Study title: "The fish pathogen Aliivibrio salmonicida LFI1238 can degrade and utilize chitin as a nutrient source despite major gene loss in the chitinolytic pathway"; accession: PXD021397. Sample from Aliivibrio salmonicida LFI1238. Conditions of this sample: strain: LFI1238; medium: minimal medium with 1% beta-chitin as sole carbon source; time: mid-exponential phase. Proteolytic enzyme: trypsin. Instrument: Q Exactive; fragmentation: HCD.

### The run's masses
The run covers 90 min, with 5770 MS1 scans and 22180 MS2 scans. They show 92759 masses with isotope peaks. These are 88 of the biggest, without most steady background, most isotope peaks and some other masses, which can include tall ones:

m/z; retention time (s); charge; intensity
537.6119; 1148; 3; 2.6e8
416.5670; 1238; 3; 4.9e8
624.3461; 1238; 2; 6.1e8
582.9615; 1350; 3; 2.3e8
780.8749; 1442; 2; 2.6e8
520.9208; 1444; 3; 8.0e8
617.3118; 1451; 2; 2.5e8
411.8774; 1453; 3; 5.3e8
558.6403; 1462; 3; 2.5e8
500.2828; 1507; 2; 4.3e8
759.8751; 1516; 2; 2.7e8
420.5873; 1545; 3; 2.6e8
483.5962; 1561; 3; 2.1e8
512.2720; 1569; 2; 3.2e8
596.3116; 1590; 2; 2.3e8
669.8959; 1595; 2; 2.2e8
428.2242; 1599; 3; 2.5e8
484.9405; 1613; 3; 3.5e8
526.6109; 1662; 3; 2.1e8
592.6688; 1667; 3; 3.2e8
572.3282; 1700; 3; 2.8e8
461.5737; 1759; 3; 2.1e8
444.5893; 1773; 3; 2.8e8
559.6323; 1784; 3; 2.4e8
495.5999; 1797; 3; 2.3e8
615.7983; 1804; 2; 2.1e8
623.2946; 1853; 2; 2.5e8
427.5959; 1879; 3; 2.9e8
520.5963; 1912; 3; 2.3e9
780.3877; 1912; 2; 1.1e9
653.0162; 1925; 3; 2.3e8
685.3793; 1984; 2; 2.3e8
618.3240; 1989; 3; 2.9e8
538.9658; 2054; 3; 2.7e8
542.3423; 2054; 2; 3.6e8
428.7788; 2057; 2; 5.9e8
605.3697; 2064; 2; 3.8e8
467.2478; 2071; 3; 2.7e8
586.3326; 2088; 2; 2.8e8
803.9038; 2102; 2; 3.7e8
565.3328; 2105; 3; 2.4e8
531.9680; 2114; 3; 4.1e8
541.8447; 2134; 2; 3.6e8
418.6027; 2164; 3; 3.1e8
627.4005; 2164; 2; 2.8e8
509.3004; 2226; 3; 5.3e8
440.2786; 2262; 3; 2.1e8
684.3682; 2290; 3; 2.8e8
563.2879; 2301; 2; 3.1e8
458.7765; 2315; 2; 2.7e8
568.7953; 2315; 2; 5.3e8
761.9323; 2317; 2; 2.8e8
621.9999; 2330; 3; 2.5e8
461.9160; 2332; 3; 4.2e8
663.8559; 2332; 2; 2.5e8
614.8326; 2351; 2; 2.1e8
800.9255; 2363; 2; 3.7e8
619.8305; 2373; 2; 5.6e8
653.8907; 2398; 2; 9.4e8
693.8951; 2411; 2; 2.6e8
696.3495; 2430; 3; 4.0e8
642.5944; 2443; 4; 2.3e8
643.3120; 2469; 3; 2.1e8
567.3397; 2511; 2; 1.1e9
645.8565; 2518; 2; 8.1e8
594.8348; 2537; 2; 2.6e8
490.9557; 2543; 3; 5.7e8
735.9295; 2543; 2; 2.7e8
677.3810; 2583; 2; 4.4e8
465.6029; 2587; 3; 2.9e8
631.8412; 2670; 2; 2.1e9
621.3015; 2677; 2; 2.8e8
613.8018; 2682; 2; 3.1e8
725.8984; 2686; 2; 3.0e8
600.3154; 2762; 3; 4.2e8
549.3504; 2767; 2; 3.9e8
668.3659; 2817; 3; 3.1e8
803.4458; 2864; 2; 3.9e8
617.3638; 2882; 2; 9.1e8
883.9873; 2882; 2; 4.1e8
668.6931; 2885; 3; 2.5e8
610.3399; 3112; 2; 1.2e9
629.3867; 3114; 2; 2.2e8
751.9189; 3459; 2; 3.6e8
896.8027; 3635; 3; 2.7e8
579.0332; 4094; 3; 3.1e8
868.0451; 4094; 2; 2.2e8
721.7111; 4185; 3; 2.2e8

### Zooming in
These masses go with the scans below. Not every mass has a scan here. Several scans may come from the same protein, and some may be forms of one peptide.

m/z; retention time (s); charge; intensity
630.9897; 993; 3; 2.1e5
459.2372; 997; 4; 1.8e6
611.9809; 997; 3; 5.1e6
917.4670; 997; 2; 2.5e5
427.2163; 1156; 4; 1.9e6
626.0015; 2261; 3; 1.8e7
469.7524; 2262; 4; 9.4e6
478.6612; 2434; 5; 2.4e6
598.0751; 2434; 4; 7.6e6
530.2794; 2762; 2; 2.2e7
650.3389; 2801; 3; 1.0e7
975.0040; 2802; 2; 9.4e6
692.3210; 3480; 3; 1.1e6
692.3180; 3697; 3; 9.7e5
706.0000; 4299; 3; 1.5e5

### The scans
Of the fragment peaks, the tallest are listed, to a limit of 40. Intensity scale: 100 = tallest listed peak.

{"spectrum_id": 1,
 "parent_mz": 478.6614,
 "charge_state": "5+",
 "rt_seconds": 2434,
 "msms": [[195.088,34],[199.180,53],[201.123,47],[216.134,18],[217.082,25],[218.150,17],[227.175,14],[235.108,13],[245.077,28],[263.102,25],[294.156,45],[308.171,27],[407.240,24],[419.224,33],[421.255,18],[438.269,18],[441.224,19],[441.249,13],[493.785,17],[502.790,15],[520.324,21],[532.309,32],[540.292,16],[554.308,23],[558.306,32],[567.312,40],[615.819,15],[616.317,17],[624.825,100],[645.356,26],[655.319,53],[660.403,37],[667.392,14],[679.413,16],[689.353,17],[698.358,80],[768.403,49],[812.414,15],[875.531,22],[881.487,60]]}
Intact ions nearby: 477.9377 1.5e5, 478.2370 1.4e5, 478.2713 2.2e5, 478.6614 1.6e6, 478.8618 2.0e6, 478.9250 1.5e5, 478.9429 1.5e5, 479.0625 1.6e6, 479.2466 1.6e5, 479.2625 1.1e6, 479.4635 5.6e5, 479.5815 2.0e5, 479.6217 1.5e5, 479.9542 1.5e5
What each peak is: {"218.150": "y2", "419.224": "y4", "532.309": "y5", "660.403": "y6", "875.531": "y8", "438.269": "y8^2", "502.790": "y9^2", "567.312": "y10^2", "624.825": "y11^2", "698.358": "y12^2", "812.414": "y14^2", "227.175": "b2", "421.255": "b4", "520.324": "b5", "667.392": "b6", "881.487": "b8", "441.249": "b8^2", "201.123": "y2-17", "493.785": "y9-18^2", "558.306": "y10-18^2", "615.819": "y11-18^2", "616.317": "y11-17^2", "689.353": "y12-18^2", "199.180": "a2", "195.088": "internal GH", "216.134": "internal SK", "217.082": "internal ES", "235.108": "internal FD-28", "245.077": "internal DE", "263.102": "internal FD", "294.156": "internal GHV", "308.171": "internal IGH", "407.240": "internal IGHV", "441.224": "internal GHVF"}
ID: IIGHVFVDIFDEESKKLSNAK, 99%

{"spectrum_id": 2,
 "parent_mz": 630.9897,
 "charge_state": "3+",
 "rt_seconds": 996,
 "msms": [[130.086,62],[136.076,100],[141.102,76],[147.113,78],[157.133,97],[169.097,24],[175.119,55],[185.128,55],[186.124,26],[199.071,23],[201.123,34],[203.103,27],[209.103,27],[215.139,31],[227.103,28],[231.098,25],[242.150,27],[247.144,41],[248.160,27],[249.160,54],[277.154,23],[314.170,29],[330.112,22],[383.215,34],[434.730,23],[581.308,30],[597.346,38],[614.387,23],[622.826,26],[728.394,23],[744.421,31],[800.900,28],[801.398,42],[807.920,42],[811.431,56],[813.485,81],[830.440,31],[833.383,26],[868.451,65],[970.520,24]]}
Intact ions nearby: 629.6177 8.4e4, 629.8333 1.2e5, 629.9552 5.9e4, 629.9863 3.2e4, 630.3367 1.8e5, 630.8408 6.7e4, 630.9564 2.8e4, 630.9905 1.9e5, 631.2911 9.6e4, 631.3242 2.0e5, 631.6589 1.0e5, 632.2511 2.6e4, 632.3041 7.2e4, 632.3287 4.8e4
What each peak is: {"147.113": "y1", "248.160": "y2", "811.431": "y7", "186.124": "b1", "130.086": "y1-17", "136.076": "Imm-Y"}
ID: [+57.0215]-KYYGVQFHPEVTHTK, 25%; alternatively K[+57.0215]YYGVQFHPEVTHTK, 15%; alternatively something unlisted, 60%

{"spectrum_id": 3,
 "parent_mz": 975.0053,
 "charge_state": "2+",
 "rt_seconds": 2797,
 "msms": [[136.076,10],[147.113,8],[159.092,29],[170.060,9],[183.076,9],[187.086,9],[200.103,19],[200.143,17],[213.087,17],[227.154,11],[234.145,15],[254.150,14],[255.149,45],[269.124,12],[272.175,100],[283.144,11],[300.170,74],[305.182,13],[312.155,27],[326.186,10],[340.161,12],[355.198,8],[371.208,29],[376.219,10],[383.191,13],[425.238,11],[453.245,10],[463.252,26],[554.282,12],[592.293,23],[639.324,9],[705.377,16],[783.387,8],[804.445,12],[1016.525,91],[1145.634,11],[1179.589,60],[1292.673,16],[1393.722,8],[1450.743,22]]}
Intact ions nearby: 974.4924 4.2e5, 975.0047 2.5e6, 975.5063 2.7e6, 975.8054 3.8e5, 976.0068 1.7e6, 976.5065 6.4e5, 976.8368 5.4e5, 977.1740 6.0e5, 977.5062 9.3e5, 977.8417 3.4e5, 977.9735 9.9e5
What each peak is: {"147.113": "y1", "234.145": "y2", "305.182": "y3", "376.219": "y4", "463.252": "y5", "592.293": "y6", "705.377": "y7", "804.445": "y8", "1016.525": "y10", "1179.589": "y11", "1292.673": "y12", "1393.722": "y13", "1450.743": "y14", "300.170": "b2", "371.208": "b3", "639.324": "b6-18", "272.175": "a2", "200.103": "internal AQ", "213.087": "internal PD", "312.155": "internal PDV", "425.238": "internal PDVI", "554.282": "internal PDVIE", "136.076": "Imm-Y", "159.092": "Imm-W"}
ID: WLAQGTIYPDVIESAASK, 99%

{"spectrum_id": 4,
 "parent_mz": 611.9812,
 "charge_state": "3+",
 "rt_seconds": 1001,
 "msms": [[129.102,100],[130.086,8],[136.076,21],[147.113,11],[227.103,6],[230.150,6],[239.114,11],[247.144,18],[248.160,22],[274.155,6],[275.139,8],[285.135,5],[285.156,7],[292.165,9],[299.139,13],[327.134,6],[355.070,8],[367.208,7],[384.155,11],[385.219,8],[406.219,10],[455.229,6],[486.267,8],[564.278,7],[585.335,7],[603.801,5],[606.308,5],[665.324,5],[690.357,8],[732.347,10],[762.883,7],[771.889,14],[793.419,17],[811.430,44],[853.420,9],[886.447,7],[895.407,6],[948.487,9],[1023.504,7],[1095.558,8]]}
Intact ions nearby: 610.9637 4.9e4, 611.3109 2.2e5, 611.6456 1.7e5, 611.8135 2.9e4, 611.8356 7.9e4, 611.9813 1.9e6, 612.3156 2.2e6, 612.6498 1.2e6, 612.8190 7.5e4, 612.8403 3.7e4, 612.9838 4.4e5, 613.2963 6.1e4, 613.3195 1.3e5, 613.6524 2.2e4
What each peak is: {"147.113": "y1", "248.160": "y2", "385.219": "y3", "486.267": "y4", "585.335": "y5", "811.430": "y7", "406.219": "y7^2", "948.487": "y8", "1095.558": "y9", "690.357": "y12^2", "771.889": "y13^2", "853.420": "y14^2", "292.165": "b2", "455.229": "b3", "886.447": "b7", "1023.504": "b8", "129.102": "y1-18", "130.086": "y1-17", "230.150": "y2-18", "367.208": "y3-18", "793.419": "y7-18", "603.801": "y10-17^2", "762.883": "y13-18^2", "274.155": "b2-18", "275.139": "b2-17", "606.308": "precursor-17^3", "227.103": "internal PE", "239.114": "internal TH", "285.135": "internal FH", "285.156": "internal GVQ", "299.139": "internal YY-28", "327.134": "internal YY", "384.155": "internal YYG", "564.278": "internal PEVTH", "665.324": "internal PEVTHT", "136.076": "Imm-Y"}
ID: KYYGVQFHPEVTHTK, 99%

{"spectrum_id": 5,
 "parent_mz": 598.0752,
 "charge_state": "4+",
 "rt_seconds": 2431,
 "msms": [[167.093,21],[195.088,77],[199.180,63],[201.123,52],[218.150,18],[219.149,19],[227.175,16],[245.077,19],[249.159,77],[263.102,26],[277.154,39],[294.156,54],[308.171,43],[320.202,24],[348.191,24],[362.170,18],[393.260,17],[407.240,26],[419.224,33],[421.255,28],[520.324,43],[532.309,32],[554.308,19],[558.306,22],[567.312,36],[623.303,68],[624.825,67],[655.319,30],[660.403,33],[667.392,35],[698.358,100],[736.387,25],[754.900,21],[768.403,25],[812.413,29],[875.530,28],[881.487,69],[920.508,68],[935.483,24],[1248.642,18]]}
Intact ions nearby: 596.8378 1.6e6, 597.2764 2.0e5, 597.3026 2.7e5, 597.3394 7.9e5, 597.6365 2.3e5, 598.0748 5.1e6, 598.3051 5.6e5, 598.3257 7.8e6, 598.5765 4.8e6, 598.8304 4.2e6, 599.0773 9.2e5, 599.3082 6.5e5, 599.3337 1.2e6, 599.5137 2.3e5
The same neutral mass as scan 1, in a different charge state and at about the same time. Recurring here: scan 1's y4, y5, y6, y8, y10^2, y11^2, y12^2 and y14^2.
What each peak is: {"218.150": "y2", "419.224": "y4", "532.309": "y5", "660.403": "y6", "875.530": "y8", "567.312": "y10^2", "1248.642": "y11", "624.825": "y11^2", "698.358": "y12^2", "754.900": "y13^2", "812.413": "y14^2", "935.483": "y16^2", "227.175": "b2", "421.255": "b4", "520.324": "b5", "667.392": "b6", "881.487": "b8", "201.123": "y2-17", "558.306": "y10-18^2", "199.180": "a2", "393.260": "a4", "167.093": "internal GH-28", "195.088": "internal GH", "245.077": "internal DE", "263.102": "internal FD", "294.156": "internal GHV", "308.171": "internal IGH", "362.170": "internal FVD", "407.240": "internal IGHV"}
ID: IIGHVFVDIFDEESKKLSNAK, 99%
Probably mixed in: YLALLPYTDK (2+), giving b2 277.154, b3 348.191, y5 623.303, y6 736.387, y8 920.508

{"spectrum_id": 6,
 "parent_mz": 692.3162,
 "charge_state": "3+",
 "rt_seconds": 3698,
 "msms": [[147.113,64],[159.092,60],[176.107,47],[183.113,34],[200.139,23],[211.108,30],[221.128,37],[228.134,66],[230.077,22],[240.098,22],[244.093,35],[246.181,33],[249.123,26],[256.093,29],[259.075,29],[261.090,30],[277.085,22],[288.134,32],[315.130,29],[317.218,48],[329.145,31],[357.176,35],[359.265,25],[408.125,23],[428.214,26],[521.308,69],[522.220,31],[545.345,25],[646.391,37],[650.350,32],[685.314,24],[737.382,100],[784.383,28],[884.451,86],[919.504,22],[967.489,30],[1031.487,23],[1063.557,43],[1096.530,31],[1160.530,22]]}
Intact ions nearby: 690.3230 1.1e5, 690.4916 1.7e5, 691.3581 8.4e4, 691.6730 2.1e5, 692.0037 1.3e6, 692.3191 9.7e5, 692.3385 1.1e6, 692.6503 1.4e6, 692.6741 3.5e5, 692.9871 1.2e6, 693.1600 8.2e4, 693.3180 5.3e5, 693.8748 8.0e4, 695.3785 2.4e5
What each peak is: {"147.113": "y1", "317.218": "y3", "521.308": "y5", "650.350": "y6", "737.382": "y7", "884.451": "y8", "1031.487": "y9", "1160.530": "y10", "228.134": "b2", "357.176": "b3", "428.214": "b4", "685.314": "b6", "784.383": "b7", "967.489": "y9-64", "1096.530": "y10-64", "211.108": "b2-17", "200.139": "a2", "244.093": "internal NE", "259.075": "internal EM[+15.9949]-18", "261.090": "internal ME", "277.085": "internal EM[+15.9949]", "315.130": "internal NEA", "329.145": "internal AEQ", "408.125": "internal MEM[+15.9949]"}
ID: LNEAEQVMEM[+15.9949]FSEGFGLK, 90%

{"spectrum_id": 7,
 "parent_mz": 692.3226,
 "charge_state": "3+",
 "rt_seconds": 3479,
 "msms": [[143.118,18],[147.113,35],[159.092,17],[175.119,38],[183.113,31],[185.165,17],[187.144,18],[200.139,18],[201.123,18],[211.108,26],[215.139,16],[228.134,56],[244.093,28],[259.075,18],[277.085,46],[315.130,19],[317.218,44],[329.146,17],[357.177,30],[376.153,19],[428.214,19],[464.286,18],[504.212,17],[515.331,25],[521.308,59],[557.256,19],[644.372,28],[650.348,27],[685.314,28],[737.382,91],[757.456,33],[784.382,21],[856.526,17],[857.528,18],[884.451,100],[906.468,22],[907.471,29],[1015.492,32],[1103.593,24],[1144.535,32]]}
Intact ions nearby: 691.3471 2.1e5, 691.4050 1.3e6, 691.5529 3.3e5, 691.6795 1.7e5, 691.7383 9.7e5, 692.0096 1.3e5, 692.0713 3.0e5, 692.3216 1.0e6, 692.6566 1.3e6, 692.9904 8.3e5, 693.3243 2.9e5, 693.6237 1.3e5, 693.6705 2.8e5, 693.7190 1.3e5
The same precursor as scan 6, but 4 min earlier. A modification may sit on another residue here, which would move the fragments between the two sites. Shared peaks include scan 6's b6, b7, y1, y3, y5, y6, y7 and y8.
What each peak is: {"147.113": "y1", "317.218": "y3", "464.286": "y4", "521.308": "y5", "650.348": "y6", "737.382": "y7", "884.451": "y8", "1015.492": "y9", "1144.535": "y10", "228.134": "b2", "357.177": "b3", "428.214": "b4", "557.256": "b5", "685.314": "b6", "784.382": "b7", "211.108": "b2-17", "200.139": "a2", "244.093": "internal NE", "259.075": "internal M[+15.9949]E-18", "277.085": "internal M[+15.9949]E", "315.130": "internal NEA", "329.146": "internal AEQ", "376.153": "internal VM[+15.9949]E", "504.212": "internal EQVM[+15.9949]"}
ID: LNEAEQVM[+15.9949]EMFSEGFGLK, 99%
Probably mixed in: AVGLAHEDLPVLVLEVIQR (3+), giving y1 175.119, y4 515.331, y5 644.372, y6 757.456, y7 856.526, b9 906.468

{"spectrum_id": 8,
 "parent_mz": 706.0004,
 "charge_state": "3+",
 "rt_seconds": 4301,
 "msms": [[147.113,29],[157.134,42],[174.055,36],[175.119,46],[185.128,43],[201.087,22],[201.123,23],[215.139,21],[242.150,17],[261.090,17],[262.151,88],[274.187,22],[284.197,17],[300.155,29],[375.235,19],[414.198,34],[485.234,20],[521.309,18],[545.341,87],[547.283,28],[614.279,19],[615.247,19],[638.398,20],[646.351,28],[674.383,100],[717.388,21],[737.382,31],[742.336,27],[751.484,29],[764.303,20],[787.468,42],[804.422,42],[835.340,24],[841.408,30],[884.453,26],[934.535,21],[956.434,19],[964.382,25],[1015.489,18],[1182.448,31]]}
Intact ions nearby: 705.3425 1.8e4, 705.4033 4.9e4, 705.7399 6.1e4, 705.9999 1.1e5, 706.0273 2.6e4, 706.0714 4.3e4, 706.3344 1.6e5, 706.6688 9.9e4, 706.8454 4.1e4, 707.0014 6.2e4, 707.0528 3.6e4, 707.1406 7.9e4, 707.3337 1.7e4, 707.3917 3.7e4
What each peak is: {"147.113": "y1", "521.309": "y5", "737.382": "y7", "884.453": "y8", "1015.489": "y9", "414.198": "b3", "485.234": "b4", "614.279": "b5", "742.336": "b6", "841.408": "b7"}
ID: [+57.0215]-LNEAEQVMEMFSEGFGLK, 40%; alternatively something unlisted, 60%

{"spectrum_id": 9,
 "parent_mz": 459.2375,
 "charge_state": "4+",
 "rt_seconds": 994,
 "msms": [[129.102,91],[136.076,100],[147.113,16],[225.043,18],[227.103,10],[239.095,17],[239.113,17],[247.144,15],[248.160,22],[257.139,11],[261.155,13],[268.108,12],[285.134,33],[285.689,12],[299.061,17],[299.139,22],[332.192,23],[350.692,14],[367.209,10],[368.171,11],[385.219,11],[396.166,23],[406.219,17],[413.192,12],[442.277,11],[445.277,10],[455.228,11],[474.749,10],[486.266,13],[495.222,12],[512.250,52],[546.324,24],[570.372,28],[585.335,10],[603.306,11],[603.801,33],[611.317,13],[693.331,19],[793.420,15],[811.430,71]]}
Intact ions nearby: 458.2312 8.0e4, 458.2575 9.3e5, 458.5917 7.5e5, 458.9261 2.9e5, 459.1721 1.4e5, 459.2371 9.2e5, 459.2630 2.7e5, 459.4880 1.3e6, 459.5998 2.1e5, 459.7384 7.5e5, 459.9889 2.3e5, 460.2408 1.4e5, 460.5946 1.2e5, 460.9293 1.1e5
Same neutral mass as scan 4, in a different charge state and at about the same time. The peaks in common include that scan's b3, y1, y2, y3, y4, y5, y7 and y7^2.
What each peak is: {"147.113": "y1", "248.160": "y2", "385.219": "y3", "486.266": "y4", "585.335": "y5", "811.430": "y7", "406.219": "y7^2", "474.749": "y8^2", "455.228": "b3", "512.250": "b4", "611.317": "b5", "129.102": "y1-18", "367.209": "y3-18", "793.420": "y7-18", "603.306": "y10-18^2", "603.801": "y10-17^2", "495.222": "b4-17", "227.103": "internal PE", "239.113": "internal TH", "257.139": "internal FH-28", "285.134": "internal FH", "413.192": "internal QFH", "136.076": "Imm-Y"}
ID: KYYGVQFHPEVTHTK, 99%
Probably mixed in: HKVEAYVTIAGGK (3+), giving y3 261.155, y4 332.192, y5 445.277, y6 546.324

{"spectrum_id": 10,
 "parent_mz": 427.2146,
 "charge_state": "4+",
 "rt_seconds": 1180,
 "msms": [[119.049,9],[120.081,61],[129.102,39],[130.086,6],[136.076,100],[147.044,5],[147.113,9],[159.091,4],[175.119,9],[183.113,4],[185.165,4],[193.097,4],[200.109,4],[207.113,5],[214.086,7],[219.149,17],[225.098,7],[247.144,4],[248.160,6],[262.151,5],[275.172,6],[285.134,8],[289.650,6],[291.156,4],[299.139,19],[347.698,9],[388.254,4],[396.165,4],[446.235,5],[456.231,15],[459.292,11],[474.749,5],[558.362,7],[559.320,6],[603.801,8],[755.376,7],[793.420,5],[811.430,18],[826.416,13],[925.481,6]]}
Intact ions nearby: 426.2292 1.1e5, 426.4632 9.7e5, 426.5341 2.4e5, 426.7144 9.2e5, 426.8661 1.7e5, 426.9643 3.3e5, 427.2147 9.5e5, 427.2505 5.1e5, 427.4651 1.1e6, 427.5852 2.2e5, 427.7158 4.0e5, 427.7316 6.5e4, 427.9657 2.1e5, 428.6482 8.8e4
Compared with scan 9, the neutral mass is about 128.09 Da lighter. Recurring here: scan 9's y1, y2, y7 and y8^2.
What each peak is: {"147.113": "y1", "248.160": "y2", "811.430": "y7", "474.749": "y8^2", "129.102": "y1-18", "130.086": "y1-17", "793.420": "y7-18", "603.801": "y10-17^2", "299.139": "a2", "285.134": "internal FH", "120.081": "Imm-F", "136.076": "Imm-Y"}
ID: YYGVQFHPEVTHTK, 90%
Probably mixed in: VFSGYSHVAGELGHSR (4+), giving y1 175.119, b2 247.144, y2 262.151, y4 456.231, y7 755.376, y8 826.416, y9 925.481

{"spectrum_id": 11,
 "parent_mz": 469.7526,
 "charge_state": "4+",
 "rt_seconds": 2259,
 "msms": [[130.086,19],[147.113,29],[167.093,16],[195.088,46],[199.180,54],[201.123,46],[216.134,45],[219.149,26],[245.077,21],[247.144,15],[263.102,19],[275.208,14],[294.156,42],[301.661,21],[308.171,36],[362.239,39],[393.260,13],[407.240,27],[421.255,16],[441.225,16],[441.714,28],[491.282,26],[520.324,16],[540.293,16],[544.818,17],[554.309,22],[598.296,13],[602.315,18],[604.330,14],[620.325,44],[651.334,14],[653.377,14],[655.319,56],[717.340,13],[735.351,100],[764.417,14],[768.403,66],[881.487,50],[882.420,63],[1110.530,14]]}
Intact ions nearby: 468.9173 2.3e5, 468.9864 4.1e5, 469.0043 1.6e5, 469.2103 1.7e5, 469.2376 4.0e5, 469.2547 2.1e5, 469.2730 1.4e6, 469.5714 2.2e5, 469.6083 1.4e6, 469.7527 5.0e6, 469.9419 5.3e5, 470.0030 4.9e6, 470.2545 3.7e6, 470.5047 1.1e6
Against scan 1, the neutral mass is about 513.29 Da lighter. Shared peaks include that scan's b4, b5 and b8. Moved by the same mass, divided by the ion's charge: scan 1's y6 to 147.113 (y1 here), y8 to 362.239 (y3 here), y12^2 to 441.714 (y7^2 here).
What each peak is: {"147.113": "y1", "275.208": "y2", "362.239": "y3", "491.282": "y4", "620.325": "y5", "735.351": "y6", "882.420": "y7", "441.714": "y7^2", "1110.530": "y9", "421.255": "b4", "520.324": "b5", "881.487": "b8", "130.086": "y1-17", "602.315": "y5-18", "301.661": "y5-18^2", "717.340": "y6-18", "199.180": "a2", "393.260": "a4", "167.093": "internal GH-28", "195.088": "internal GH", "216.134": "internal SK", "219.149": "internal VF-28", "245.077": "internal DE", "247.144": "internal VF", "263.102": "internal FD", "294.156": "internal GHV", "308.171": "internal IGH", "407.240": "internal IGHV", "441.225": "internal GHVF"}
ID: IIGHVFVDIFDEESKK, 99%

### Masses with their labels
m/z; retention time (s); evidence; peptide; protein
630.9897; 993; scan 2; [+57.0215]-KYYGVQFHPEVTHTK (only a guess); guaA, if the peptide is right
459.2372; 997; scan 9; KYYGVQFHPEVTHTK; guaA
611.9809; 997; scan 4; KYYGVQFHPEVTHTK; guaA
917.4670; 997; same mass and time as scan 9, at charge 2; KYYGVQFHPEVTHTK; guaA
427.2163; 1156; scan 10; YYGVQFHPEVTHTK; guaA
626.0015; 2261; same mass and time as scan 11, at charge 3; IIGHVFVDIFDEESKK; guaA
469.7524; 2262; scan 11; IIGHVFVDIFDEESKK; guaA
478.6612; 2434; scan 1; IIGHVFVDIFDEESKKLSNAK; guaA
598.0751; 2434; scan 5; IIGHVFVDIFDEESKKLSNAK; guaA
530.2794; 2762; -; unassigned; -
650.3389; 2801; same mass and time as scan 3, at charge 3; WLAQGTIYPDVIESAASK; guaA
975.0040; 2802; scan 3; WLAQGTIYPDVIESAASK; guaA
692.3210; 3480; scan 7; LNEAEQVM[+15.9949]EMFSEGFGLK; guaA
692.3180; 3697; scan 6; LNEAEQVMEM[+15.9949]FSEGFGLK; guaA
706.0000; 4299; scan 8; [+57.0215]-LNEAEQVMEMFSEGFGLK (only a guess); guaA, if the peptide is right

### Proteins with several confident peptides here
- Scans 1, 3, 4, 5, 6, 7, 9, 10 and 11: 6 peptides of GMP synthase [glutamine-hydrolyzing] (guaA, B6EGZ6). These scans cover residues 166-180, 259-276 and 302-340 of its 517 residues. Scans 2 and 8 may belong here too.